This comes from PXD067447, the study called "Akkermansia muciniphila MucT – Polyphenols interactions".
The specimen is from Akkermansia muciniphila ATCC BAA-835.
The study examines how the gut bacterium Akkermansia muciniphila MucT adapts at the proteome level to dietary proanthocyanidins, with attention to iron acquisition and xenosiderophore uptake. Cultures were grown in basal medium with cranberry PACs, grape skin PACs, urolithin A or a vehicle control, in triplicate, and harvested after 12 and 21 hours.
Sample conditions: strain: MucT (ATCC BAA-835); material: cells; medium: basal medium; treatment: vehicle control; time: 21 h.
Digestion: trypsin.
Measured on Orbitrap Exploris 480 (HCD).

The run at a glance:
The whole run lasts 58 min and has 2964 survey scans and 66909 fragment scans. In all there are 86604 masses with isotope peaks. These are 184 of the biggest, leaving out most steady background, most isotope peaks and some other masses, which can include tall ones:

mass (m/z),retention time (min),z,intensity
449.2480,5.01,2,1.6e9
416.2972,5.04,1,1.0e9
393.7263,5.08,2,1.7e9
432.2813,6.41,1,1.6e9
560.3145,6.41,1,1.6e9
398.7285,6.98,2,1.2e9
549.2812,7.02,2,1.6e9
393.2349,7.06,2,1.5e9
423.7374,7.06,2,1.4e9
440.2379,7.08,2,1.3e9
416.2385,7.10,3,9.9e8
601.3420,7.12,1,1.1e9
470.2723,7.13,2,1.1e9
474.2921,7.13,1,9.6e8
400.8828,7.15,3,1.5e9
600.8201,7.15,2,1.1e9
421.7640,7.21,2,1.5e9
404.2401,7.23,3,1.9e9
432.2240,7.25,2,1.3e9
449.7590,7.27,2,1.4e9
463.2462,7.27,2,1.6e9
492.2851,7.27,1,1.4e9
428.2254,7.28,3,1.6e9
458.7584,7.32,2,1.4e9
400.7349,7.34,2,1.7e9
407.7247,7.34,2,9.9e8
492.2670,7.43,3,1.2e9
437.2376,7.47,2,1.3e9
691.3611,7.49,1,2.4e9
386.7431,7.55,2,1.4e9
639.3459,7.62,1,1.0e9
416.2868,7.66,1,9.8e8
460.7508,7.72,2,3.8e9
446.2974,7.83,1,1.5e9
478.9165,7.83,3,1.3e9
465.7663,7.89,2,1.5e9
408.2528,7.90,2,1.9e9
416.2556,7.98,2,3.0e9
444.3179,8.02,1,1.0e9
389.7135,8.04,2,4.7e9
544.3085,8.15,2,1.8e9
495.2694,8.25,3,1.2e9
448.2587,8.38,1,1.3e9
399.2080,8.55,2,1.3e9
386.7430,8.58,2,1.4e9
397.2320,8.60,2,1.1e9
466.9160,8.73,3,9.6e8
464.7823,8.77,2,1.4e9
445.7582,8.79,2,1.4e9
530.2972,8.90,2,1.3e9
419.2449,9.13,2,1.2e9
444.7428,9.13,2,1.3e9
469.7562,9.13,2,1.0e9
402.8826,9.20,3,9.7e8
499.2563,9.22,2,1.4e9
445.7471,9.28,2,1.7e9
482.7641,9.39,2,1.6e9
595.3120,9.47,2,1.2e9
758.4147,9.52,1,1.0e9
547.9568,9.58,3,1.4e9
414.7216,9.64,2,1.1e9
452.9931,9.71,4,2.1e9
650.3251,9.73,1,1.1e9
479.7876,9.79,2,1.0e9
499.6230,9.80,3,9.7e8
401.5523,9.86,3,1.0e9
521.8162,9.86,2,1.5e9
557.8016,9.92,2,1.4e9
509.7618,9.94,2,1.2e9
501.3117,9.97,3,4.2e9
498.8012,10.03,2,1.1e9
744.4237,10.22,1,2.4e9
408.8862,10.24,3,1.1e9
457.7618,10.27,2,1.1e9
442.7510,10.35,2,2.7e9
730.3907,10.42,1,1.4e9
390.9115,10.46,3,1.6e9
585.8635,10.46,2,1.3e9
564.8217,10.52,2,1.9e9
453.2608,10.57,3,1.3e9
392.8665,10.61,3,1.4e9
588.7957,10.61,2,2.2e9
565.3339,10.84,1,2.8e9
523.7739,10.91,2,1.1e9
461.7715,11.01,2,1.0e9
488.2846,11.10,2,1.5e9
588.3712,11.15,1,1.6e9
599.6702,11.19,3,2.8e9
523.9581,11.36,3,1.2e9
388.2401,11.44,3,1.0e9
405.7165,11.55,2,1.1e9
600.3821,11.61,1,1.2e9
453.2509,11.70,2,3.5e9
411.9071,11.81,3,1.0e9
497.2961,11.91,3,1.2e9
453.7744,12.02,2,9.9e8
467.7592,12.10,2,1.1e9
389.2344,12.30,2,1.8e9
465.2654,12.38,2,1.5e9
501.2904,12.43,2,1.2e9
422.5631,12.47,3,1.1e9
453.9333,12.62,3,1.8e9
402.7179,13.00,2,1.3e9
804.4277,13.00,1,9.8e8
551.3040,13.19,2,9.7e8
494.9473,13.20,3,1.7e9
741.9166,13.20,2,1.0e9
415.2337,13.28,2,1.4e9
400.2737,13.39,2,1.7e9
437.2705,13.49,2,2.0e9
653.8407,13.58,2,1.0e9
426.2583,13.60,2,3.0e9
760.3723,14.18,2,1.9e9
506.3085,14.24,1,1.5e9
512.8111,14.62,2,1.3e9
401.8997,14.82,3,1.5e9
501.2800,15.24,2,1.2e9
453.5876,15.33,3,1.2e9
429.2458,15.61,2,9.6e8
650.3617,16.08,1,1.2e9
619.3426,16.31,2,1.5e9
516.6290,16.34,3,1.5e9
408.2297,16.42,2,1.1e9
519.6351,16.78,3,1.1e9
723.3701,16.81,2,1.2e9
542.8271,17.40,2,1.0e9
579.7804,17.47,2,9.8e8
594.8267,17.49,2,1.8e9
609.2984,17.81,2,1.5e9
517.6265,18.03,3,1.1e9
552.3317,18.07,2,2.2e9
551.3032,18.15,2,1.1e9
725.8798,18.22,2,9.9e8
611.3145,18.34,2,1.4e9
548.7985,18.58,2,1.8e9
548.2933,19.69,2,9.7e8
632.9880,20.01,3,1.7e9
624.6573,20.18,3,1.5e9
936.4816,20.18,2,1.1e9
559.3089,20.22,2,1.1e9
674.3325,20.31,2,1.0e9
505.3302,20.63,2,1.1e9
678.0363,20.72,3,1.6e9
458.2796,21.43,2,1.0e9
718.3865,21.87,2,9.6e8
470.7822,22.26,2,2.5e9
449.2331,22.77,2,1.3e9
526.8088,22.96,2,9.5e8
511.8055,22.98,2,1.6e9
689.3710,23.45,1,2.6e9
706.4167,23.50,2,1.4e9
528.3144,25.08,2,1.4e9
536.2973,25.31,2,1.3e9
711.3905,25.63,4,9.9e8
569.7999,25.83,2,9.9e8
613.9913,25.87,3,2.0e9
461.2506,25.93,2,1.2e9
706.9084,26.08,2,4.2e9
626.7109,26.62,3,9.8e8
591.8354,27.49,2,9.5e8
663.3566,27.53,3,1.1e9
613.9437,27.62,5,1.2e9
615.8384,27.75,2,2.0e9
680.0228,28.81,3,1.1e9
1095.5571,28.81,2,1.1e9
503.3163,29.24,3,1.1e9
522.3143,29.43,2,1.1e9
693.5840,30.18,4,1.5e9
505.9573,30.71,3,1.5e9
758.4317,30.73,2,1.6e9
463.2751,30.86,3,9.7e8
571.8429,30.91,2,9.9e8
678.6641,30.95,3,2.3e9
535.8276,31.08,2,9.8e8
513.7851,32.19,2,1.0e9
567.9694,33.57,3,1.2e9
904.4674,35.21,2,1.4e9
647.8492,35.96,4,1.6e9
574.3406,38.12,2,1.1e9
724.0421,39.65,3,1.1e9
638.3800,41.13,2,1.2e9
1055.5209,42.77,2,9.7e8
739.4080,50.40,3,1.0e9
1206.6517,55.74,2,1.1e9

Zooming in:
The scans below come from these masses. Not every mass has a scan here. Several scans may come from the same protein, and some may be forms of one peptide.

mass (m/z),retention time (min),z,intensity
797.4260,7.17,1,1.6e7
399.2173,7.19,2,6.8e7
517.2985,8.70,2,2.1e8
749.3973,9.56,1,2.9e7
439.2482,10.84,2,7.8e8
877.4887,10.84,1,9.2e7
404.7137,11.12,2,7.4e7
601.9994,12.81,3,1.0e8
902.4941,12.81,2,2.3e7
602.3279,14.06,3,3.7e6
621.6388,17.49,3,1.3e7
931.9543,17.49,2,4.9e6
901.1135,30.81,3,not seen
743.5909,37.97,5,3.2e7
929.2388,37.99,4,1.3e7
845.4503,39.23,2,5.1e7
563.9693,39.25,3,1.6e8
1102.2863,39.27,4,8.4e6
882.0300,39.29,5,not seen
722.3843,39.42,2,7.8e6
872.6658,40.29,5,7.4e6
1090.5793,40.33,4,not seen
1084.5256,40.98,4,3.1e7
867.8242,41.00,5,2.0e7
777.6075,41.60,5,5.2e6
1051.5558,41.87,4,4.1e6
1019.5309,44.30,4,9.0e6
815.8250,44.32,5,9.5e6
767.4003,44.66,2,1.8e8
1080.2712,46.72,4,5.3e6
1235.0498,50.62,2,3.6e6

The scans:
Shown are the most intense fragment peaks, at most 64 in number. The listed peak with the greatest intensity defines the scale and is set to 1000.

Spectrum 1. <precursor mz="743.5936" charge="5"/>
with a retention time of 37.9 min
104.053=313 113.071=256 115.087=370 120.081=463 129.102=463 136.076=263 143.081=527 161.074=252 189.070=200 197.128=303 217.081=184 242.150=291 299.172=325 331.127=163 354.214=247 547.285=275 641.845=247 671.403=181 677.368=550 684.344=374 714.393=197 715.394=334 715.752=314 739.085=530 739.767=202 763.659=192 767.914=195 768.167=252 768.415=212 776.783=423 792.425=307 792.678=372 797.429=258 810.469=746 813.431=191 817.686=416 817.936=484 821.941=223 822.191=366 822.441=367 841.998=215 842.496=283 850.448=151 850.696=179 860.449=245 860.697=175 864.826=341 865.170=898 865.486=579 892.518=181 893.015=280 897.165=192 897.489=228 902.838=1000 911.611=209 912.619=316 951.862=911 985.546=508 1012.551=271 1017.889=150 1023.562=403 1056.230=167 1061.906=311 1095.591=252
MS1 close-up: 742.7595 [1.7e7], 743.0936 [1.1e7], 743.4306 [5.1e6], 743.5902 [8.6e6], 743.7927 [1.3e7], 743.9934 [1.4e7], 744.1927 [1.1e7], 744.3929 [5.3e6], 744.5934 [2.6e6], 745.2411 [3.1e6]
Best candidate: AAVGMTDNTFNYTLAALRLSHIANGVSKLHGEVSR - very high
Protein: Alpha-glucan phosphorylase (Amuc_0235, B2UMC9)
Fragment matches: 547.29: y5 | 684.34: y6 | 797.43: y7 | 1012.55: y9 | 641.85: y12^2 | 677.37: y13^2 | 715.39: y20^3 | 739.09: y21^3 | 776.78: y22^3 | 810.47: y23^3 | 864.83: y24^3 | 902.84: y25^3 | 951.86: y26^3 | 985.55: y27^3 | 1023.56: y28^3 | 1061.91: y29^3 | 1095.59: y30^3 | 143.08: b2 | 242.15: b3 | 299.17: b4 | 115.09: a2 | 161.07: int. GM-28 | 189.07: int. GM | 217.08: int. TD | 331.13: int. TDN | 104.05: imm(M) | 120.08: imm(F) | 136.08: imm(Y)

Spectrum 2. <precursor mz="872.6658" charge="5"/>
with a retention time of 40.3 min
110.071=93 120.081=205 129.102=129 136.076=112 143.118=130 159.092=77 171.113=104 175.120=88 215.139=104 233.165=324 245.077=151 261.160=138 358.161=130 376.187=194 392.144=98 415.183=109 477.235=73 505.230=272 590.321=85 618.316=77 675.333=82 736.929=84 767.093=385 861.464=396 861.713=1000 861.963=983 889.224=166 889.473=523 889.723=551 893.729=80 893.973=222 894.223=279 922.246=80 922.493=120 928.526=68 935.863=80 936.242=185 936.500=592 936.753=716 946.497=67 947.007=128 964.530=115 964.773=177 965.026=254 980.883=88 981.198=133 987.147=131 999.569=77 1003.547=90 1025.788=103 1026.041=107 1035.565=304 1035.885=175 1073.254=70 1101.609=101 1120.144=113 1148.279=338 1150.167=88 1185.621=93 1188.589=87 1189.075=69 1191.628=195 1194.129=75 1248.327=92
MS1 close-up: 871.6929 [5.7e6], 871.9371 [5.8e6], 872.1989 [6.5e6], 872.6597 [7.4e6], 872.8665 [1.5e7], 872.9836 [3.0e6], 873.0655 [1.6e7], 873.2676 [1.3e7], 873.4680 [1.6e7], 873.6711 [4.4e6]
Best candidate: LFDELGIEPEIYHLNEAHGLAAAFHVLAKTGSVEEVRKR - high
Protein: Alpha-glucan phosphorylase (Amuc_0235, B2UMC9)
Fragment matches: 175.12: y1 | 736.93: y13^2 | 928.53: y16^2 | 999.57: y18^2 | 1120.14: y21^2 | 980.88: y27^3 | 1148.28: y31^3 | 261.16: b2 | 376.19: b3 | 505.23: b4 | 618.32: b5 | 675.33: b6 | 233.17: a2 | 477.24: a4 | 590.32: a5 | 110.07: imm(H) | 120.08: imm(F) | 136.08: imm(Y)

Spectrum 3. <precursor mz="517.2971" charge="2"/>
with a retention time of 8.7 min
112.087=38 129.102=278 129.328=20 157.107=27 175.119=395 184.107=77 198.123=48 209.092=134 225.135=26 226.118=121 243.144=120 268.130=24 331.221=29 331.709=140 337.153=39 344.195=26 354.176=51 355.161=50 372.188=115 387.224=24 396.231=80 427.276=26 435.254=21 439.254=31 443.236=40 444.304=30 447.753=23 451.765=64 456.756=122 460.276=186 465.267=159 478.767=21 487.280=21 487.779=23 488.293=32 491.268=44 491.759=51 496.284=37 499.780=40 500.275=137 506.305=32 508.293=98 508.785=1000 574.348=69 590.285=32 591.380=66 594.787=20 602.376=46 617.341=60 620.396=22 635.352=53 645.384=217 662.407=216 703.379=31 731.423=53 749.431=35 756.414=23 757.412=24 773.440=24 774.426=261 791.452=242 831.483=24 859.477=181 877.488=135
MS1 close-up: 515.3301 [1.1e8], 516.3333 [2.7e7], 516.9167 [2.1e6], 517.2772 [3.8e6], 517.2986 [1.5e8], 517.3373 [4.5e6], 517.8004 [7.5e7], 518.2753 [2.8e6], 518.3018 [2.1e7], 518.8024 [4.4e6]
Best candidate: NKEAFIRR - very high
Protein: Alpha-glucan phosphorylase (Amuc_0235, B2UMC9)
Fragment matches: 175.12: y1 | 331.22: y2 | 444.30: y3 | 591.38: y4 | 662.41: y5 | 331.71: y5^2 | 791.45: y6 | 396.23: y6^2 | 460.28: y7^2 | 243.14: b2 | 372.19: b3 | 590.29: b5 | 703.38: b6 | 859.48: b7 | 157.11: y1-18 | 427.28: y3-17 | 574.35: y4-17 | 645.38: y5-17 | 773.44: y6-18 | 774.43: y6-17 | 387.22: y6-18^2 | 451.77: y7-17^2 | 225.14: b2-18 | 226.12: b2-17 | 354.18: b3-18 | 355.16: b3-17 | 344.20: a3 | 831.48: a7 | 508.29: prec-18^2 | 508.79: prec-17^2 | 112.09: imm(R-17)

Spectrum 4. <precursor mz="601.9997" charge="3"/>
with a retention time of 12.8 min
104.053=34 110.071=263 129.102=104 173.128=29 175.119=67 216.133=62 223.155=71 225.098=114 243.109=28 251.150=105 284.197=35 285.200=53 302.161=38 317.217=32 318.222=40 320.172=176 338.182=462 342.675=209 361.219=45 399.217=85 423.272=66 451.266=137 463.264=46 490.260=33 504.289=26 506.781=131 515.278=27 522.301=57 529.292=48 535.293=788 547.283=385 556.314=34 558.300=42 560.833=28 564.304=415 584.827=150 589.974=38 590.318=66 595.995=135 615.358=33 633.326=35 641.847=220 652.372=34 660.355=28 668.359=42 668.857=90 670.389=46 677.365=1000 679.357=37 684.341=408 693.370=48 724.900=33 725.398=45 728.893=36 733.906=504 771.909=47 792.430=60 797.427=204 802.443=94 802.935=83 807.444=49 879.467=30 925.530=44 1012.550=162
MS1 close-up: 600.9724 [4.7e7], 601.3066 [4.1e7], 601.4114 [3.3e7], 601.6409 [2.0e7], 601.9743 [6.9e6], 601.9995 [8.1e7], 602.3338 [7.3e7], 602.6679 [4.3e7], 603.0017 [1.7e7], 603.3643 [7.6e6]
Compared with scan 1, this peptide measures about 1909.95 Da lighter. Shared peaks include scan 1's y5, y6, y7, y9, y12^2 and y13^2.
Best candidate: LSHIANGVSKLHGEVSR - very high
Protein: Alpha-glucan phosphorylase (Amuc_0235, B2UMC9)
Fragment matches: 175.12: y1 | 361.22: y3 | 490.26: y4 | 547.28: y5 | 684.34: y6 | 342.68: y6^2 | 797.43: y7 | 399.22: y7^2 | 463.26: y8^2 | 1012.55: y9 | 506.78: y9^2 | 556.31: y10^2 | 584.83: y11^2 | 641.85: y12^2 | 677.37: y13^2 | 733.91: y14^2 | 802.44: y15^2 | 535.29: y15^3 | 564.30: y16^3 | 338.18: b3 | 451.27: b4 | 522.30: b5 | 693.37: b7 | 792.43: b8 | 879.47: b9 | 504.29: b10^2 | 668.36: y13-18^2 | 668.86: y13-17^2 | 724.90: y14-18^2 | 725.40: y14-17^2 | 320.17: b3-18 | 173.13: a2 | 423.27: a4 | 596.00: prec-18^3 | 216.13: int. SK | 223.16: int. HI-28 | 225.10: int. SH | 243.11: int. ANG | 251.15: int. HI | 110.07: imm(H)

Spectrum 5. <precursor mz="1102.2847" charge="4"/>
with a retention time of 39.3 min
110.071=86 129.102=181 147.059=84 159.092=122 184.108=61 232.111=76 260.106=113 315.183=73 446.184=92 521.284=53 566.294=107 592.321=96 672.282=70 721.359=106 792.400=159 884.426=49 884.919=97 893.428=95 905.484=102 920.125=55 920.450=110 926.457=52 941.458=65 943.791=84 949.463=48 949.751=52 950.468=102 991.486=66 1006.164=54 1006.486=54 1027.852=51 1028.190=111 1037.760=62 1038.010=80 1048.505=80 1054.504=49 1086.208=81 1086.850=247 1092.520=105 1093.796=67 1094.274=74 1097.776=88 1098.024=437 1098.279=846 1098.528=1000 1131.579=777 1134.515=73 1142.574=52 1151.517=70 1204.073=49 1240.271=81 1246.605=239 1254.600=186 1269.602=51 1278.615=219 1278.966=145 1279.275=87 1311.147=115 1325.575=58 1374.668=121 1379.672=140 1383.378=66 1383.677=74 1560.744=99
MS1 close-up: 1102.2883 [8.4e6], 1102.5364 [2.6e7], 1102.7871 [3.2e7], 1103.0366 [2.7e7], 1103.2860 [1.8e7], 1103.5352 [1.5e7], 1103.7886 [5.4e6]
Best candidate: QMWKDYEGIC[+71.0371]PIIHITNAQNQKYWQDPELAEAFQAR - high
Protein: Alpha-glucan phosphorylase (Amuc_0235, B2UMC9)
Fragment matches: 521.28: y4 | 592.32: y5 | 721.36: y6 | 792.40: y7 | 905.48: y8 | 1131.58: y10 | 566.29: y10^2 | 1246.61: y11 | 1374.67: y12 | 1560.74: y13 | 926.46: y15^2 | 1204.07: y20^2 | 1254.60: y21^2 | 1311.15: y22^2 | 1379.67: y23^2 | 920.13: y23^3 | 1027.85: y26^3 | 1142.57: y29^3 | 260.11: b2 | 446.18: b3 | 1151.52: b9 | 1325.58: b10 | 893.43: b14^2 | 949.46: b23^3 | 1092.52: b26^3 | 672.28: b5-17 | 884.43: b14-18^2 | 884.92: b14-17^2 | 941.46: b15-17^2 | 991.49: b16-18^2 | 1048.51: b17-18^2 | 1269.60: b21-17^2 | 232.11: a2 | 1097.78: prec-18^4 | 1098.02: prec-17^4 | 315.18: int. WK | 110.07: imm(H) | 159.09: imm(W) | 1028.19: y26^3 13C | 1098.28: prec-17^4 13C | 1098.53: prec-17^4 13C2

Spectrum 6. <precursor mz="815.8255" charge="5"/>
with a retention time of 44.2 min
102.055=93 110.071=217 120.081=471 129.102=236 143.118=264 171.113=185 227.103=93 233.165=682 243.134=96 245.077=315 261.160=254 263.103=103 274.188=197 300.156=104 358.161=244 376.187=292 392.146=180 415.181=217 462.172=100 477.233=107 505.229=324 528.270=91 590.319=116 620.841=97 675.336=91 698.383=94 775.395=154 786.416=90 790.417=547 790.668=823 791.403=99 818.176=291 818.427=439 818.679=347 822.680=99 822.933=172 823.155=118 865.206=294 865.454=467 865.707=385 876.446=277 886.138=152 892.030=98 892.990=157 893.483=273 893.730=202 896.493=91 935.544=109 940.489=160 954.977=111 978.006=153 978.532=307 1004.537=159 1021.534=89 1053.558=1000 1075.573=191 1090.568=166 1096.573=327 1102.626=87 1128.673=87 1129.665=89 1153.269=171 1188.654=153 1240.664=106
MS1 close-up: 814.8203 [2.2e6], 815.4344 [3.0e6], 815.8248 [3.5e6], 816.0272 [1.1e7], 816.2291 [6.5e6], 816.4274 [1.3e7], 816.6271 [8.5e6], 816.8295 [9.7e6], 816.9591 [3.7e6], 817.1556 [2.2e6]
Compared with scan 2, this peptide measures about 284.20 Da lighter. The peaks in common include scan 2's b2, b3, b4 and b6. Shifted by that mass, divided by the ion's charge: that scan's y27^3 to 886.14 (y25^3 here), y31^3 to 1053.56 (y29^3 here).
Best candidate: LFDELGIEPEIYHLNEAHGLAAAFHVLAKTGSVEEVR - high
Protein: Alpha-glucan phosphorylase (Amuc_0235, B2UMC9)
Fragment matches: 274.19: y2 | 775.40: y7 | 876.45: y8 | 1004.54: y9 | 1075.57: y10 | 1188.65: y11 | 892.99: y17^2 | 886.14: y25^3 | 940.49: y26^3 | 1053.56: y29^3 | 1096.57: y30^3 | 1153.27: y32^3 | 261.16: b2 | 376.19: b3 | 505.23: b4 | 675.34: b6 | 233.17: a2 | 477.23: a4 | 300.16: int. ELG | 358.16: int. DEL | 392.15: int. FDE | 415.18: int. DELG | 102.06: imm(E) | 110.07: imm(H) | 120.08: imm(F)

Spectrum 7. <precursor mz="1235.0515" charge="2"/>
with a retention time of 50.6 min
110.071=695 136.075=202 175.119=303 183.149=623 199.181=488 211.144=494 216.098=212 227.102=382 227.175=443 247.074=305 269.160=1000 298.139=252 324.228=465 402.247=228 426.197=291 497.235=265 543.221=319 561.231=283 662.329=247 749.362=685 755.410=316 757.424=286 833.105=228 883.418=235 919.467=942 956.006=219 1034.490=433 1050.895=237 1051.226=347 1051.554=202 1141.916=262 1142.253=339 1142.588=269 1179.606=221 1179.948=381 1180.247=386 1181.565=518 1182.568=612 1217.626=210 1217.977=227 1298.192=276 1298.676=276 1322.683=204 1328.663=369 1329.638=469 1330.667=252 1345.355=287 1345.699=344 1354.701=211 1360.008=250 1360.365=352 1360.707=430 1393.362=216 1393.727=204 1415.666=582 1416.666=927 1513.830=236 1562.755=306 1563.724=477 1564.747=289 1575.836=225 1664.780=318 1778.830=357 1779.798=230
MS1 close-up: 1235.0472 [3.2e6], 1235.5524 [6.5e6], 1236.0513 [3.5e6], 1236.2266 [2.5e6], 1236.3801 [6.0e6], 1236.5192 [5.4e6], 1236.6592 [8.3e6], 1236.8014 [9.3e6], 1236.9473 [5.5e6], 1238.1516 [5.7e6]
Best candidate: MDVNTMNTFSFFDGLSMEQVR - very high
Protein: Alpha-glucan phosphorylase (Amuc_0235, B2UMC9)
Fragment matches: 175.12: y1 | 402.25: y3 | 662.33: y5 | 749.36: y6 | 919.47: y8 | 1034.49: y9 | 1181.57: y10 | 1415.67: y12 | 247.07: b2 | 561.23: b5 | 543.22: b5-18 | 1182.57: y10 13C | 1416.67: y12 13C

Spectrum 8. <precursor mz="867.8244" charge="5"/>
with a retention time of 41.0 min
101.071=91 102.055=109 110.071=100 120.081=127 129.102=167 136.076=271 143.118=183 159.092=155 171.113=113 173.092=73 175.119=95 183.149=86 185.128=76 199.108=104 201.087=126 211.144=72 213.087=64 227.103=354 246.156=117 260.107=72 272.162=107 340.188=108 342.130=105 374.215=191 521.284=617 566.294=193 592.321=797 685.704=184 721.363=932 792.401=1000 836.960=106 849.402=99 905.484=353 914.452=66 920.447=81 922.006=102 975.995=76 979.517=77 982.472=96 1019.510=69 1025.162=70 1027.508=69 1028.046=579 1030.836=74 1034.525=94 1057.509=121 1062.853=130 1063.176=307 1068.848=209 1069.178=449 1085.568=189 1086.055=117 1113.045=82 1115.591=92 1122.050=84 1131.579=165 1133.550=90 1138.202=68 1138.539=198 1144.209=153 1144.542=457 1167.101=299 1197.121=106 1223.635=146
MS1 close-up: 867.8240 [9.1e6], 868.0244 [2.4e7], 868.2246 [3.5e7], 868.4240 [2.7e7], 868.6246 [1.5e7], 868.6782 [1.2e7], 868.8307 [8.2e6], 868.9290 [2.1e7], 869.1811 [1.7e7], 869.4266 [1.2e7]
Compared with scan 5, the neutral mass is about 71.02 Da lighter. Recurring here: that scan's b2, y4, y5, y6, y7, y8, y10 and y10^2. Shifted by that mass, divided by the ion's charge: that scan's b26^3 to 1068.85.
Best candidate: QMWKDYEGICPIIHITNAQNQKYWQDPELAEAFQAR - high
Protein: Alpha-glucan phosphorylase (Amuc_0235, B2UMC9)
Fragment matches: 175.12: y1 | 246.16: y2 | 374.22: y3 | 521.28: y4 | 592.32: y5 | 721.36: y6 | 792.40: y7 | 905.48: y8 | 1034.53: y9 | 1131.58: y10 | 566.29: y10^2 | 260.11: b2 | 914.45: b15^2 | 1057.51: b18^2 | 1068.85: b26^3 | 1144.21: b28^3 | 1138.54: y19-17^2 | 849.40: b14-17^2 | 101.07: a1 | 143.12: int. GI-28 | 171.11: int. GI | 173.09: int. AE-28 | 183.15: int. PI-28 | 185.13: int. LA | 199.11: int. PE-28 | 201.09: int. AE | 211.14: int. PI | 213.09: int. DP | 227.10: int. PE | 340.19: int. PEL | 342.13: int. DPE | 102.06: imm(E) | 110.07: imm(H) | 120.08: imm(F) | 136.08: imm(Y) | 159.09: imm(W) | 1069.18: b26^3 13C | 1144.54: b28^3 13C

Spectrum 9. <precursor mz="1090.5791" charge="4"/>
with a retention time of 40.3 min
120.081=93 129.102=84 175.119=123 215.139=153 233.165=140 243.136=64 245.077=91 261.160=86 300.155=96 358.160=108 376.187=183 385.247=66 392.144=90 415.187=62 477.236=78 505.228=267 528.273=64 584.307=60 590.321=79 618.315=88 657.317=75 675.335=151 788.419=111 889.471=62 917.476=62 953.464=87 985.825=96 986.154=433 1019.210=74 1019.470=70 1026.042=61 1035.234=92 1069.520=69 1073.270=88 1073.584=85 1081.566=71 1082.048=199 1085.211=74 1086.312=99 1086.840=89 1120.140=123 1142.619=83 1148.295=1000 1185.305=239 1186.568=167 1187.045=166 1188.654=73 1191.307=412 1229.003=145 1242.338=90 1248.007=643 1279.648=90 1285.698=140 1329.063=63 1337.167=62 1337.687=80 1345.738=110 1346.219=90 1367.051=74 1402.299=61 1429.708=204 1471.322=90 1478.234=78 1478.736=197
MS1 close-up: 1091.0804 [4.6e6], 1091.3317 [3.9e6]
The same neutral mass as scan 2, at another charge and at about the same time. Recurring here: scan 2's b2, b3, b4, b5, b6, y1, y21^2 and y31^3.
Best candidate: LFDELGIEPEIYHLNEAHGLAAAFHVLAKTGSVEEVRKR - high
Protein: Alpha-glucan phosphorylase (Amuc_0235, B2UMC9)
Fragment matches: 175.12: y1 | 1120.14: y21^2 | 1188.65: y22^2 | 1345.74: y25^2 | 1035.23: y28^3 | 1148.30: y31^3 | 1191.31: y32^3 | 1229.00: y33^3 | 1248.01: y34^3 | 1285.70: y35^3 | 1367.05: y37^3 | 261.16: b2 | 376.19: b3 | 505.23: b4 | 618.32: b5 | 675.34: b6 | 788.42: b7 | 917.48: b8 | 1142.62: y10-18 | 657.32: b6-18 | 233.17: a2 | 477.24: a4 | 590.32: a5 | 889.47: a8 | 1086.31: prec-17^4 | 215.14: int. EL-28 | 243.14: int. EL | 245.08: int. DE | 300.16: int. ELG | 358.16: int. DEL | 392.14: int. FDE | 415.19: int. DELG | 120.08: imm(F)

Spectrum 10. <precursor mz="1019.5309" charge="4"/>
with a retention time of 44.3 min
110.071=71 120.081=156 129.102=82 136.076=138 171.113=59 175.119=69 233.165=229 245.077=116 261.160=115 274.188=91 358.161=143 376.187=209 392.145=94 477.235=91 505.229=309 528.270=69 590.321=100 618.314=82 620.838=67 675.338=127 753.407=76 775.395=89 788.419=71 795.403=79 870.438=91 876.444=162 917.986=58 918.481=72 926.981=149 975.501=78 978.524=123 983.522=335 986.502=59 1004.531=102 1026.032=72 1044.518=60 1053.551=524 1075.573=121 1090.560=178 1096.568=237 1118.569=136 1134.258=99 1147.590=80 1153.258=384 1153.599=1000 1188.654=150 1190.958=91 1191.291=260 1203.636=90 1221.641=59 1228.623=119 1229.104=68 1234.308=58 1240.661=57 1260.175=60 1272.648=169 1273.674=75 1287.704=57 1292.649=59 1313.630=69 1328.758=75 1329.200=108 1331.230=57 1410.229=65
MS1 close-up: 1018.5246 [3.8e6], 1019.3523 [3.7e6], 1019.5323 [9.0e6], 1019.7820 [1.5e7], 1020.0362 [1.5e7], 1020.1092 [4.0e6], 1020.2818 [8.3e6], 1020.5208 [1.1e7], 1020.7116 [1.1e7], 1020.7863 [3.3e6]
The same neutral mass as scan 6, in a different charge state and at about the same time. Shared peaks include that scan's y7, y8, y9, y10, y11, y29^3, y30^3 and y32^3.
Best candidate: LFDELGIEPEIYHLNEAHGLAAAFHVLAKTGSVEEVR - very high
Protein: Alpha-glucan phosphorylase (Amuc_0235, B2UMC9)
Fragment matches: 175.12: y1 | 274.19: y2 | 775.40: y7 | 876.44: y8 | 1004.53: y9 | 1075.57: y10 | 1188.65: y11 | 1203.64: y23^2 | 1260.18: y24^2 | 1410.23: y26^2 | 1053.55: y29^3 | 1096.57: y30^3 | 1134.26: y31^3 | 1153.26: y32^3 | 1190.96: y33^3 | 261.16: b2 | 376.19: b3 | 505.23: b4 | 618.31: b5 | 675.34: b6 | 788.42: b7 | 233.17: a2 | 477.24: a4 | 590.32: a5 | 171.11: int. LG | 245.08: int. DE | 358.16: int. DEL | 392.15: int. FDE | 110.07: imm(H) | 120.08: imm(F) | 136.08: imm(Y) | 1153.60: y32^3 13C | 1191.29: y33^3 13C

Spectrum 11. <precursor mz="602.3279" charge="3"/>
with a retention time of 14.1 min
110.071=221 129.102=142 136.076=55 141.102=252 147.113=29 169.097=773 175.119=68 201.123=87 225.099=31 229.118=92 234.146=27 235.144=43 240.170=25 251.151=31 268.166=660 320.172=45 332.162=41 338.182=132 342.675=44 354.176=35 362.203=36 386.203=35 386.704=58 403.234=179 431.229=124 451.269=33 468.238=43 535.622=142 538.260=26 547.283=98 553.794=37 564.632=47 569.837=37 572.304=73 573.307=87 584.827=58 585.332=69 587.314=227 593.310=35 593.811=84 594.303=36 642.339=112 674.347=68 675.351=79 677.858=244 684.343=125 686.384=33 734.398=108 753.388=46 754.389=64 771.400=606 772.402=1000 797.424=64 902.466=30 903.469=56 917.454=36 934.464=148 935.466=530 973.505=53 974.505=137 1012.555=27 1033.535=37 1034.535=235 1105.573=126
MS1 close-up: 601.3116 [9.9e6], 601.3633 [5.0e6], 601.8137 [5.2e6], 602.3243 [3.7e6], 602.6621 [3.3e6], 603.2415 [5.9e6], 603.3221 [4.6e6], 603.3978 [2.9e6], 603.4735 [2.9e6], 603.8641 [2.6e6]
Against scan 4, the neutral mass is about 0.98 Da heavier. The peaks in common include that scan's b4, y1, y5, y6, y6^2, y7, y9 and y11^2. Moved by the same mass, divided by the ion's charge: that scan's y12^2 to 642.34, y13^2 to 677.86, y14^2 to 734.40, y15^3 to 535.62, y16^3 to 564.63.
Best candidate: LSHIAN[+0.9840]GVSKLHGEVSR - very high
Protein: Alpha-glucan phosphorylase (Amuc_0235, B2UMC9)
Fragment matches: 175.12: y1 | 547.28: y5 | 684.34: y6 | 342.68: y6^2 | 797.42: y7 | 1012.56: y9 | 584.83: y11^2 | 642.34: y12^2 | 677.86: y13^2 | 734.40: y14^2 | 535.62: y15^3 | 564.63: y16^3 | 201.12: b2 | 338.18: b3 | 451.27: b4 | 320.17: b3-18 | 110.07: imm(H) | 585.33: y11^2 13C

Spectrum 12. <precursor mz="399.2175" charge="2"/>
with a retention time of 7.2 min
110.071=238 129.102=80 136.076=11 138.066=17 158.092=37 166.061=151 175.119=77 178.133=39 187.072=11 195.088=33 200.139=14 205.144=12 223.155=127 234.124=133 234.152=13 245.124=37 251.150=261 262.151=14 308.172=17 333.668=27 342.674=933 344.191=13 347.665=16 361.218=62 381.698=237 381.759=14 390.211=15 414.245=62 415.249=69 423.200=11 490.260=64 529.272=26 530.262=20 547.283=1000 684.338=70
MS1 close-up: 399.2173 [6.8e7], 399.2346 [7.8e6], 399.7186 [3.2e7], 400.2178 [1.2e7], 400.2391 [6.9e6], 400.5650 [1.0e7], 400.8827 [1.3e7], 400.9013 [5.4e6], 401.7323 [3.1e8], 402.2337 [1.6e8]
Relative to scan 4, the neutral mass is about 1006.56 Da lighter. Recurring here: scan 4's y1, y3, y4, y5, y6 and y6^2.
Best candidate: LHGEVSR - very high
Protein: Alpha-glucan phosphorylase (Amuc_0235, B2UMC9)
Fragment matches: 175.12: y1 | 262.15: y2 | 361.22: y3 | 490.26: y4 | 547.28: y5 | 684.34: y6 | 342.67: y6^2 | 251.15: b2 | 308.17: b3 | 158.09: y1-17 | 245.12: y2-17 | 344.19: y3-17 | 529.27: y5-18 | 530.26: y5-17 | 333.67: y6-18^2 | 223.16: a2 | 390.21: prec-18^2 | 187.07: int. GE | 195.09: int. HG | 423.20: int. HGEV | 110.07: imm(H)

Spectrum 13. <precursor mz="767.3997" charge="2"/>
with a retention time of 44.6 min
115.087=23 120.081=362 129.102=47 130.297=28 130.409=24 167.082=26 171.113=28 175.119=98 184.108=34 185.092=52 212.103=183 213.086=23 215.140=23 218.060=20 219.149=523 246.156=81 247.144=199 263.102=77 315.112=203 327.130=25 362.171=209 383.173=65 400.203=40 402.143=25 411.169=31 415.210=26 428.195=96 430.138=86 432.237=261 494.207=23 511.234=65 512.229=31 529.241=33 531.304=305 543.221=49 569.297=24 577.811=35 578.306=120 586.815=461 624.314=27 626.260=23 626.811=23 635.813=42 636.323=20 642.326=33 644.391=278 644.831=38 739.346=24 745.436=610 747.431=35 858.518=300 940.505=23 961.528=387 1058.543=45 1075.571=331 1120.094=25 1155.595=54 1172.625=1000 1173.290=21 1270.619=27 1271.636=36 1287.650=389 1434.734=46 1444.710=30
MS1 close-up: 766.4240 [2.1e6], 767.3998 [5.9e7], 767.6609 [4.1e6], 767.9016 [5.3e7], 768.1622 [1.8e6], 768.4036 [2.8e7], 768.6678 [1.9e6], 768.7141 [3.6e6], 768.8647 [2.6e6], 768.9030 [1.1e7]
Best candidate: VFDPNCLTIVWAR - very high
Protein: Alpha-glucan phosphorylase (Amuc_0235, B2UMC9)
Fragment matches: 175.12: y1 | 246.16: y2 | 432.24: y3 | 531.30: y4 | 644.39: y5 | 745.44: y6 | 858.52: y7 | 961.53: y8 | 1075.57: y9 | 1172.63: y10 | 586.82: y10^2 | 1287.65: y11 | 247.14: b2 | 362.17: b3 | 415.21: y3-17 | 1058.54: y9-17 | 1155.60: y10-17 | 577.81: y10-18^2 | 578.31: y10-17^2 | 635.81: y11-17^2 | 1270.62: b11-18 | 219.15: a2 | 184.11: int. PN-28 | 185.09: int. DP-28 | 212.10: int. PN | 213.09: int. DP | 215.14: int. LT | 218.06: int. NC | 263.10: int. FD | 315.11: int. PNC | 327.13: int. DPN | 428.20: int. PNCL | 430.14: int. DPNC | 529.24: int. PNCLT | 642.33: int. PNCLTI | 120.08: imm(F)

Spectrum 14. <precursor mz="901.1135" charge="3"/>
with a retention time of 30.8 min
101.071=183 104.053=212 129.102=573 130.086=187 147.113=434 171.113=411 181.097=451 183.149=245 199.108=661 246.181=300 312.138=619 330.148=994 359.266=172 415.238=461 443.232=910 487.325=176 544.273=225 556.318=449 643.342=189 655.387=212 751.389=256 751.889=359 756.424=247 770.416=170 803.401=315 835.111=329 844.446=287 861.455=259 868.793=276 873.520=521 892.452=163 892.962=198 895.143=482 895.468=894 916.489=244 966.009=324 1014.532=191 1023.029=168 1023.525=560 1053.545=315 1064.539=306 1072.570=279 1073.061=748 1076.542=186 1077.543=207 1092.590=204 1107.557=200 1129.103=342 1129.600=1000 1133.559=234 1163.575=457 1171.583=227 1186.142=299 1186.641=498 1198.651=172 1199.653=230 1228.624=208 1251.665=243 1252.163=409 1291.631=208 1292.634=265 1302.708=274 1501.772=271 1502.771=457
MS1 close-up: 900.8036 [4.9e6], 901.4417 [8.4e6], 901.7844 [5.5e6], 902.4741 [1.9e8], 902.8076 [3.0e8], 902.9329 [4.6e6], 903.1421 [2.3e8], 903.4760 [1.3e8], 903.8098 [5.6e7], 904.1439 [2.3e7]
Best candidate: QMWKDYEGIC[+71.0371]PIIHITNAQNQK - very low
Protein: Alpha-glucan phosphorylase (Amuc_0235, B2UMC9), if the peptide is right
Fragment matches: 147.11: y1 | 803.40: y7 | 916.49: y8 | 1053.55: y9 | 1064.54: y18^2 | 129.10: y1-18 | 130.09: y1-17 | 101.07: a1 | 104.05: imm(M)

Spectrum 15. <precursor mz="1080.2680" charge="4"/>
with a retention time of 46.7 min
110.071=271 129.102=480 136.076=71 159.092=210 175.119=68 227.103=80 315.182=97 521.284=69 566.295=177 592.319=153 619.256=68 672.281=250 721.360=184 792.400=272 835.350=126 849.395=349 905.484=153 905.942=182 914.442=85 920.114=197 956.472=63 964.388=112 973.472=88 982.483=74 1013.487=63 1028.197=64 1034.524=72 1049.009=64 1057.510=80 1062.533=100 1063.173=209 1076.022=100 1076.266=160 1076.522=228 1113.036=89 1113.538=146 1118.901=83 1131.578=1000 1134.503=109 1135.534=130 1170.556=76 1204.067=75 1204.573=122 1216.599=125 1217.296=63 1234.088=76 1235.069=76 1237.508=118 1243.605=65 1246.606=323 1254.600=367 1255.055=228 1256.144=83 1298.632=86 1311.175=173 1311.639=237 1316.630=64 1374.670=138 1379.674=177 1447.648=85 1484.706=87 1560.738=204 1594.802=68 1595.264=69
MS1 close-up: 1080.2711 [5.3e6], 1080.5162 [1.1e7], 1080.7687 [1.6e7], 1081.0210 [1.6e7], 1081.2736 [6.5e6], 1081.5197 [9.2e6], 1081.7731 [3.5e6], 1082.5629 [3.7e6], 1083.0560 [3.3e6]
Against scan 8, the neutral mass is about 17.04 Da lighter. The peaks in common include scan 8's y4, y5, y6, y7, y8, y9, y10 and y10^2. Shifted by that mass, divided by the ion's charge: that scan's b15^2 to 905.94, b18^2 to 1049.01, b26^3 to 1063.17.
Best candidate: [-17.0265]-QMWKDYEGICPIIHITNAQNQKYWQDPELAEAFQAR - very high
Protein: Alpha-glucan phosphorylase (Amuc_0235, B2UMC9)
Fragment matches: 175.12: y1 | 521.28: y4 | 592.32: y5 | 721.36: y6 | 792.40: y7 | 905.48: y8 | 1034.52: y9 | 1131.58: y10 | 566.30: y10^2 | 1246.61: y11 | 1374.67: y12 | 1204.07: y20^2 | 1254.60: y21^2 | 1118.90: y29^3 | 672.28: b5 | 835.35: b6 | 964.39: b7 | 1134.50: b9 | 1237.51: b10 | 619.26: b10^2 | 1447.65: b12 | 1560.74: b13 | 849.40: b14^2 | 905.94: b15^2 | 956.47: b16^2 | 1013.49: b17^2 | 1049.01: b18^2 | 1113.04: b19^2 | 1234.09: b21^2 | 1379.67: b23^2 | 920.11: b23^3 | 1063.17: b26^3 | 1076.02: prec-17^4 | 227.10: int. PE | 315.18: int. WK | 110.07: imm(H) | 136.08: imm(Y) | 159.09: imm(W) | 1076.27: prec-17^4 13C | 1076.52: prec-17^4 13C2 | 1113.54: b19^2 13C | 1204.57: y20^2 13C

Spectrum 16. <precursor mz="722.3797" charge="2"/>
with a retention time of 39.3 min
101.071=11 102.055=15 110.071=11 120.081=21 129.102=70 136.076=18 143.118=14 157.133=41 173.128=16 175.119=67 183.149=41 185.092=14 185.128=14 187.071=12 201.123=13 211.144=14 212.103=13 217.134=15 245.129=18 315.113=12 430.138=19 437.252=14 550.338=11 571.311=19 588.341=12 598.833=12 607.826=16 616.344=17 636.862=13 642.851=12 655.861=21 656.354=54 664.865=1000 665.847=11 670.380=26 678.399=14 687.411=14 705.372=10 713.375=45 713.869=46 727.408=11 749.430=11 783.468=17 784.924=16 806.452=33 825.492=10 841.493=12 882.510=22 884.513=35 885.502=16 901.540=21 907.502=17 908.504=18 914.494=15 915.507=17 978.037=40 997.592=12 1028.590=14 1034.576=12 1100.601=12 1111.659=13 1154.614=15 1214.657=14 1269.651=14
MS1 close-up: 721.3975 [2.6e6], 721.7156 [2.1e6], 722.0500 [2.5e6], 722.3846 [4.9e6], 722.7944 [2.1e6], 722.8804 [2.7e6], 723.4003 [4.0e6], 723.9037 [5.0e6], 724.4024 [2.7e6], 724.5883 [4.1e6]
Best candidate: DPNCLTIVWARR - very high
Protein: Alpha-glucan phosphorylase (Amuc_0235, B2UMC9)
Fragment matches: 175.12: y1 | 588.34: y4 | 687.41: y5 | 901.54: y7 | 616.34: y10^2 | 664.87: y11^2 | 430.14: b4 | 1269.65: b11 | 571.31: y4-17 | 670.38: y5-17 | 783.47: y6-17 | 884.51: y7-17 | 997.59: y8-17 | 1100.60: y9-17 | 1214.66: y10-17 | 607.83: y10-17^2 | 655.86: y11-18^2 | 656.35: y11-17^2 | 185.09: a2 | 713.38: prec-18^2 | 713.87: prec-17^2 | 212.10: int. PN | 315.11: int. PNC

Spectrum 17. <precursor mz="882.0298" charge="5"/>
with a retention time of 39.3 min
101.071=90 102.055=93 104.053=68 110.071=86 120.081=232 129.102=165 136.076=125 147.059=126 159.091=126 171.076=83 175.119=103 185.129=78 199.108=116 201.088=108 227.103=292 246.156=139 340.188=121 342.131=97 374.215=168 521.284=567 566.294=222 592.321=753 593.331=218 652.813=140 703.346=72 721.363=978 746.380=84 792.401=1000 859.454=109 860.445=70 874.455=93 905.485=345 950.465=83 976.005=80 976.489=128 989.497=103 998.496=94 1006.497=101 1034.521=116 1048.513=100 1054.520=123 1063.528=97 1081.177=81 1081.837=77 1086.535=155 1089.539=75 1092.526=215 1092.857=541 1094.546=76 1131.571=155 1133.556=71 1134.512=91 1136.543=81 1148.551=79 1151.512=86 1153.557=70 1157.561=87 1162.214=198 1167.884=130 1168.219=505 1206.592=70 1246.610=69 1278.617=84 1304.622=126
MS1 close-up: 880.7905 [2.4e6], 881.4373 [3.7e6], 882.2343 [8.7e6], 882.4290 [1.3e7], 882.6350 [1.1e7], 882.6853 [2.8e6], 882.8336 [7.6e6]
Best candidate: QMWKDYEGIC[+71.0371]PIIHITNAQNQKYWQDPELAEAFQAR - very low
Protein: Alpha-glucan phosphorylase (Amuc_0235, B2UMC9), if the peptide is right
Fragment matches: 175.12: y1 | 246.16: y2 | 374.22: y3 | 521.28: y4 | 592.32: y5 | 721.36: y6 | 792.40: y7 | 905.49: y8 | 1034.52: y9 | 1131.57: y10 | 566.29: y10^2 | 1246.61: y11 | 1151.51: b9 | 1092.53: b26^3 | 1167.88: b28^3 | 703.35: y6-18 | 1048.51: b17-18^2 | 1148.55: b19-17^2 | 101.07: a1 | 185.13: int. LA | 199.11: int. PE-28 | 201.09: int. AE | 227.10: int. PE | 340.19: int. PEL | 342.13: int. DPE | 102.06: imm(E) | 104.05: imm(M) | 110.07: imm(H) | 120.08: imm(F) | 136.08: imm(Y) | 159.09: imm(W) | 1092.86: b26^3 13C | 1168.22: b28^3 13C

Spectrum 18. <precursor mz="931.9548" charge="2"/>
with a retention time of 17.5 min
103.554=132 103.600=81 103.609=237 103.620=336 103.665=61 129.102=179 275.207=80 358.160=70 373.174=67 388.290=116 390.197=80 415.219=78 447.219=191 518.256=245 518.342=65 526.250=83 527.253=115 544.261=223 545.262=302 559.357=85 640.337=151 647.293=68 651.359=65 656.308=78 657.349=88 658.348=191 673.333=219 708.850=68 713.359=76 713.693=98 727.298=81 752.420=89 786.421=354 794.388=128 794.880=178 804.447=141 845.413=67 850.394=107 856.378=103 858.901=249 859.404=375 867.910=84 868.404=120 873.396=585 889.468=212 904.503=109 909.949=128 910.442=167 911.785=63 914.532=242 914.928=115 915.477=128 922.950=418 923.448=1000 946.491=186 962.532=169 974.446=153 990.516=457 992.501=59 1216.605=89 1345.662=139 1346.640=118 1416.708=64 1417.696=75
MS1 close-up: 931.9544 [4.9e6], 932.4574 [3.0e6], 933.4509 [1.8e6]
Best candidate: RFVFTTHTPEEAGNEK - very high
Protein: Alpha-glucan phosphorylase (Amuc_0235, B2UMC9)
Fragment matches: 390.20: y3 | 447.22: y4 | 518.26: y5 | 647.29: y6 | 873.40: y8 | 974.45: y9 | 651.36: b5 | 752.42: b6 | 889.47: b7 | 990.52: b8 | 1216.61: b10 | 1345.66: b11 | 673.33: b11^2 | 1416.71: b12 | 708.85: b12^2 | 794.39: b14^2 | 858.90: b15^2 | 129.10: y1-18 | 373.17: y3-17 | 856.38: y8-17 | 850.39: b15-17^2 | 922.95: prec-18^2 | 923.45: prec-17^2 | 859.40: b15^2 13C

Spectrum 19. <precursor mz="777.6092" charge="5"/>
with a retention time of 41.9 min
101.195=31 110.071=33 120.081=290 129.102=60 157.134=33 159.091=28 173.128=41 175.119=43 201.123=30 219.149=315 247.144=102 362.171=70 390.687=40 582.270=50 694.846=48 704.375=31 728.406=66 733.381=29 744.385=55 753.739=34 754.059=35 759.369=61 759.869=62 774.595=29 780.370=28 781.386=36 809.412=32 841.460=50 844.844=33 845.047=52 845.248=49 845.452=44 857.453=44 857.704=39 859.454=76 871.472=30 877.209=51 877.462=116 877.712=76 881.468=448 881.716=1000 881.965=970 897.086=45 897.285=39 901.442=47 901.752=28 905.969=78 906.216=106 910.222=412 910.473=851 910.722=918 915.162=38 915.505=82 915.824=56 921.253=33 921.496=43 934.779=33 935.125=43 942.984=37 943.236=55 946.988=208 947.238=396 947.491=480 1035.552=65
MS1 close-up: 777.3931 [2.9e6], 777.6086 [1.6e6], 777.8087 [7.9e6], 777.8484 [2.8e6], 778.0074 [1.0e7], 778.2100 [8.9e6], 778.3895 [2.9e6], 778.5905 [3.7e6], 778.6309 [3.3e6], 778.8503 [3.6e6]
Best candidate: VFDPNCLTIVWARRFAAYKRPDLVTGNPTMFER - very low
Protein: Alpha-glucan phosphorylase (Amuc_0235, B2UMC9), if the peptide is right
Fragment matches: 175.12: y1 | 582.27: y4 | 780.37: y6 | 390.69: y6^2 | 247.14: b2 | 362.17: b3 | 1035.55: b27^3 | 219.15: a2 | 120.08: imm(F) | 159.09: imm(W)

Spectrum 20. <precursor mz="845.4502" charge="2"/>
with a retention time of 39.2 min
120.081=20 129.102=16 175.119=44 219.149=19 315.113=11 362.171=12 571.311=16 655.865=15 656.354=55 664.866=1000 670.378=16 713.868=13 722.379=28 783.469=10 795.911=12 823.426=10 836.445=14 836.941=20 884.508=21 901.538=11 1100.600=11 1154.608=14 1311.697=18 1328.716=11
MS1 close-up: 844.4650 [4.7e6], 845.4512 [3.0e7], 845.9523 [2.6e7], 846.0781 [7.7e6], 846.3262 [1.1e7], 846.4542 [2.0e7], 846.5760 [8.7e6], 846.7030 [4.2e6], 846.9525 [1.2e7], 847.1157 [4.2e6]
Relative to scan 13, the neutral mass is about 156.10 Da heavier. Recurring here: scan 13's b3 and y1. Moved by the same mass, divided by the ion's charge: scan 13's y6 to 901.54 (y7 here), y10 to 1328.72 (y11 here), y10^2 to 664.87 (y11^2 here).
Best candidate: VFDPNCLTIVWARR - high
Protein: Alpha-glucan phosphorylase (Amuc_0235, B2UMC9)
Fragment matches: 175.12: y1 | 901.54: y7 | 1328.72: y11 | 664.87: y11^2 | 722.38: y12^2 | 795.91: y13^2 | 362.17: b3 | 571.31: y4-17 | 670.38: y5-17 | 884.51: y7-17 | 1100.60: y9-17 | 1311.70: y11-17 | 655.87: y11-18^2 | 656.35: y11-17^2 | 713.87: y12-17^2 | 219.15: a2 | 836.45: prec-18^2 | 836.94: prec-17^2 | 315.11: int. PNC | 120.08: imm(F)

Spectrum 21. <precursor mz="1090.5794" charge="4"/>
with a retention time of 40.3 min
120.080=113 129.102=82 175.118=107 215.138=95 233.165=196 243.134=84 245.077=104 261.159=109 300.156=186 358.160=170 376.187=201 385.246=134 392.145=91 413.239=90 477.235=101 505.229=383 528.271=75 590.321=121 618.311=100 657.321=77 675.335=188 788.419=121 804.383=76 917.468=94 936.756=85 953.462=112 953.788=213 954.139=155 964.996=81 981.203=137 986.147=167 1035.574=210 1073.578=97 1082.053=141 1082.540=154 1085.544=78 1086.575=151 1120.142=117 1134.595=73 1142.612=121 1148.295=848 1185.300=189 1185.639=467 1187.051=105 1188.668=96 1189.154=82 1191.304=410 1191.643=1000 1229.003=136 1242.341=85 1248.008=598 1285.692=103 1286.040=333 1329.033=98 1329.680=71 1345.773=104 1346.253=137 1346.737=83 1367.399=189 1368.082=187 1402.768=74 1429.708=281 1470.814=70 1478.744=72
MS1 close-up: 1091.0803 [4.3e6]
Same precursor as scan 9 and at about the same time. Shared peaks include scan 9's y1, y21^2, y22^2, y31^3, y32^3, y33^3, y34^3 and y35^3.
Best candidate: LFDELGIEPEIYHLNEAHGLAAAFHVLAKTGSVEEVRKR - high
Protein: Alpha-glucan phosphorylase (Amuc_0235, B2UMC9)
Fragment matches: 175.12: y1 | 1120.14: y21^2 | 1188.67: y22^2 | 1470.81: y27^2 | 1148.30: y31^3 | 1191.30: y32^3 | 1229.00: y33^3 | 1248.01: y34^3 | 1285.69: y35^3 | 261.16: b2 | 376.19: b3 | 505.23: b4 | 618.31: b5 | 675.34: b6 | 788.42: b7 | 917.47: b8 | 1142.61: y10-18 | 657.32: b6-18 | 233.17: a2 | 477.24: a4 | 590.32: a5 | 300.16: int. ELG | 358.16: int. DEL | 392.15: int. FDE | 413.24: int. ELGI | 120.08: imm(F) | 1191.64: y32^3 13C

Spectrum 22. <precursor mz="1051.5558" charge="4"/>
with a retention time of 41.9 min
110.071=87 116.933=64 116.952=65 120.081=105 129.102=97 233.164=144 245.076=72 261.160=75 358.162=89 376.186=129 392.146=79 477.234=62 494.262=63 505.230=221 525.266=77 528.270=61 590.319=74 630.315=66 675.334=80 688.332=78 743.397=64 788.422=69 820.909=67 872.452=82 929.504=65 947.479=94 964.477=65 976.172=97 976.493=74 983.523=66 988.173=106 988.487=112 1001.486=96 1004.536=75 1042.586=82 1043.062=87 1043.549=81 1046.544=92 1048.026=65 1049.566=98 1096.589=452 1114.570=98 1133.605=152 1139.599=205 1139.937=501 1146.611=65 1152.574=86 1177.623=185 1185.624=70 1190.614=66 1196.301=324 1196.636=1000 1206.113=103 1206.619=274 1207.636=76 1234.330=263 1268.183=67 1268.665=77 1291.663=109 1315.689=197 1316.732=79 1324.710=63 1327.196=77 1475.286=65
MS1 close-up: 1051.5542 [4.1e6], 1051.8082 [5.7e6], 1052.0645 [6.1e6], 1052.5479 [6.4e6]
Against scan 10, this peptide measures about 128.10 Da heavier. Shared peaks include scan 10's b2, b3, b4, b6 and b7. Shifted by that mass: scan 10's y8 to 1004.54 (y9 here).
Best candidate: LFDELGIEPEIYHLNEAHGLAAAFHVLAKTGSVEEVRK - low
Protein: Alpha-glucan phosphorylase (Amuc_0235, B2UMC9), if the peptide is right
Fragment matches: 1004.54: y9 | 261.16: b2 | 376.19: b3 | 505.23: b4 | 675.33: b6 | 788.42: b7 | 129.10: y1-18 | 494.26: y9-17^2 | 233.16: a2 | 477.23: a4 | 110.07: imm(H) | 120.08: imm(F)

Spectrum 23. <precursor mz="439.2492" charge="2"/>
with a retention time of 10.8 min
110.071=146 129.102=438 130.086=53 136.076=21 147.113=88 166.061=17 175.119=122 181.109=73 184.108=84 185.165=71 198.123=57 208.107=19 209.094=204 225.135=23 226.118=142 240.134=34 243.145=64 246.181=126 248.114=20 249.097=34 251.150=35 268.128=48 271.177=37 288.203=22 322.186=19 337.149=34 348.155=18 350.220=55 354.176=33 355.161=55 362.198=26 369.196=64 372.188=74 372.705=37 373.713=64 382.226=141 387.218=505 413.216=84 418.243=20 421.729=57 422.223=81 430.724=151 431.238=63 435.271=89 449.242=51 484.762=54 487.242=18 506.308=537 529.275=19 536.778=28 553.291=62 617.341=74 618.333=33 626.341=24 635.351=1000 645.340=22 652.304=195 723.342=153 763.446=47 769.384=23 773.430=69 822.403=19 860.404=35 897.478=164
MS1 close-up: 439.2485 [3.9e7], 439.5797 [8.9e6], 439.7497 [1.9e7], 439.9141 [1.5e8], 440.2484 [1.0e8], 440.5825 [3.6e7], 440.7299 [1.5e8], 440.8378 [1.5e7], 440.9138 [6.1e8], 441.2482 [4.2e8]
Compared with scan 3, this peptide measures about 156.10 Da lighter. Shared peaks include that scan's b2, b3 and y1. Moved by the same mass, divided by the ion's charge: scan 3's y3 to 288.20 (y2 here), y5 to 506.31 (y4 here), y6 to 635.35 (y5 here), y7^2 to 382.23 (y6^2 here).
Best candidate: NKEAFIR - very high
Protein: Alpha-glucan phosphorylase (Amuc_0235, B2UMC9)
Fragment matches: 175.12: y1 | 288.20: y2 | 435.27: y3 | 506.31: y4 | 635.35: y5 | 763.45: y6 | 382.23: y6^2 | 243.15: b2 | 372.19: b3 | 271.18: y2-17 | 418.24: y3-17 | 617.34: y5-18 | 373.71: y6-17^2 | 225.14: b2-18 | 226.12: b2-17 | 354.18: b3-18 | 355.16: b3-17 | 348.16: int. EAF

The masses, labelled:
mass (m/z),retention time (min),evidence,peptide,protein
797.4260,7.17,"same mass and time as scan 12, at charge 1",LHGEVSR,Alpha-glucan phosphorylase (B2UMC9)
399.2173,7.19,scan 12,LHGEVSR,Alpha-glucan phosphorylase (B2UMC9)
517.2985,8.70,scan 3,NKEAFIRR,Alpha-glucan phosphorylase (B2UMC9)
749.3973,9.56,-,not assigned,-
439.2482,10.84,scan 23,NKEAFIR,Alpha-glucan phosphorylase (B2UMC9)
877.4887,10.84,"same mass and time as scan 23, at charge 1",NKEAFIR,Alpha-glucan phosphorylase (B2UMC9)
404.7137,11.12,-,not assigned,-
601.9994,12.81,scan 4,LSHIANGVSKLHGEVSR,Alpha-glucan phosphorylase (B2UMC9)
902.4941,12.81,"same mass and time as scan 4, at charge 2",LSHIANGVSKLHGEVSR,Alpha-glucan phosphorylase (B2UMC9)
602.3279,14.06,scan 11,LSHIAN[+0.9840]GVSKLHGEVSR,Alpha-glucan phosphorylase (B2UMC9)
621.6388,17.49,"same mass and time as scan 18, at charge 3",RFVFTTHTPEEAGNEK,Alpha-glucan phosphorylase (B2UMC9)
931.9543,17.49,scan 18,RFVFTTHTPEEAGNEK,Alpha-glucan phosphorylase (B2UMC9)
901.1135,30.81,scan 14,QMWKDYEGIC[+71.0371]PIIHITNAQNQK (only a guess),"Alpha-glucan phosphorylase (B2UMC9), if the peptide is right"
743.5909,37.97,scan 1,AAVGMTDNTFNYTLAALRLSHIANGVSKLHGEVSR,Alpha-glucan phosphorylase (B2UMC9)
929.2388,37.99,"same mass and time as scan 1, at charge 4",AAVGMTDNTFNYTLAALRLSHIANGVSKLHGEVSR,Alpha-glucan phosphorylase (B2UMC9)
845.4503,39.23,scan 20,VFDPNCLTIVWARR,Alpha-glucan phosphorylase (B2UMC9)
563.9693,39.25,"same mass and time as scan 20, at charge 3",VFDPNCLTIVWARR,Alpha-glucan phosphorylase (B2UMC9)
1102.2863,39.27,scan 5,QMWKDYEGIC[+71.0371]PIIHITNAQNQKYWQDPELAEAFQAR,Alpha-glucan phosphorylase (B2UMC9)
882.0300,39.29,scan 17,QMWKDYEGIC[+71.0371]PIIHITNAQNQKYWQDPELAEAFQAR (only a guess),"Alpha-glucan phosphorylase (B2UMC9), if the peptide is right"
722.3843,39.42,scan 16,DPNCLTIVWARR,Alpha-glucan phosphorylase (B2UMC9)
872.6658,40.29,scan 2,LFDELGIEPEIYHLNEAHGLAAAFHVLAKTGSVEEVRKR,Alpha-glucan phosphorylase (B2UMC9)
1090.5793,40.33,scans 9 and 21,LFDELGIEPEIYHLNEAHGLAAAFHVLAKTGSVEEVRKR,Alpha-glucan phosphorylase (B2UMC9)
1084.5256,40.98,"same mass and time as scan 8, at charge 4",QMWKDYEGICPIIHITNAQNQKYWQDPELAEAFQAR,Alpha-glucan phosphorylase (B2UMC9)
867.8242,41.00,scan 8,QMWKDYEGICPIIHITNAQNQKYWQDPELAEAFQAR,Alpha-glucan phosphorylase (B2UMC9)
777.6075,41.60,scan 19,VFDPNCLTIVWARRFAAYKRPDLVTGNPTMFER (only a guess),"Alpha-glucan phosphorylase (B2UMC9), if the peptide is right"
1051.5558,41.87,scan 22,LFDELGIEPEIYHLNEAHGLAAAFHVLAKTGSVEEVRK (uncertain),"Alpha-glucan phosphorylase (B2UMC9), if the peptide is right"
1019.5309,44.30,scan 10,LFDELGIEPEIYHLNEAHGLAAAFHVLAKTGSVEEVR,Alpha-glucan phosphorylase (B2UMC9)
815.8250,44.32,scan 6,LFDELGIEPEIYHLNEAHGLAAAFHVLAKTGSVEEVR,Alpha-glucan phosphorylase (B2UMC9)
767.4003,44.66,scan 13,VFDPNCLTIVWAR,Alpha-glucan phosphorylase (B2UMC9)
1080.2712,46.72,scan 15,[-17.0265]-QMWKDYEGICPIIHITNAQNQKYWQDPELAEAFQAR,Alpha-glucan phosphorylase (B2UMC9)
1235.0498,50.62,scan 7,MDVNTMNTFSFFDGLSMEQVR,Alpha-glucan phosphorylase (B2UMC9)

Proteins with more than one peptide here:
- Scans 1, 2, 3, 4, 5, 6, 7, 8, 9, 10, 11, 12, 13, 15, 16, 18, 20, 21 and 23: 13 peptides of Alpha-glucan phosphorylase (Amuc_0235, B2UMC9). These scans cover residues 172-325 and 344-357 of its 554 residues. Scans 14, 17, 19 and 22 may belong here too.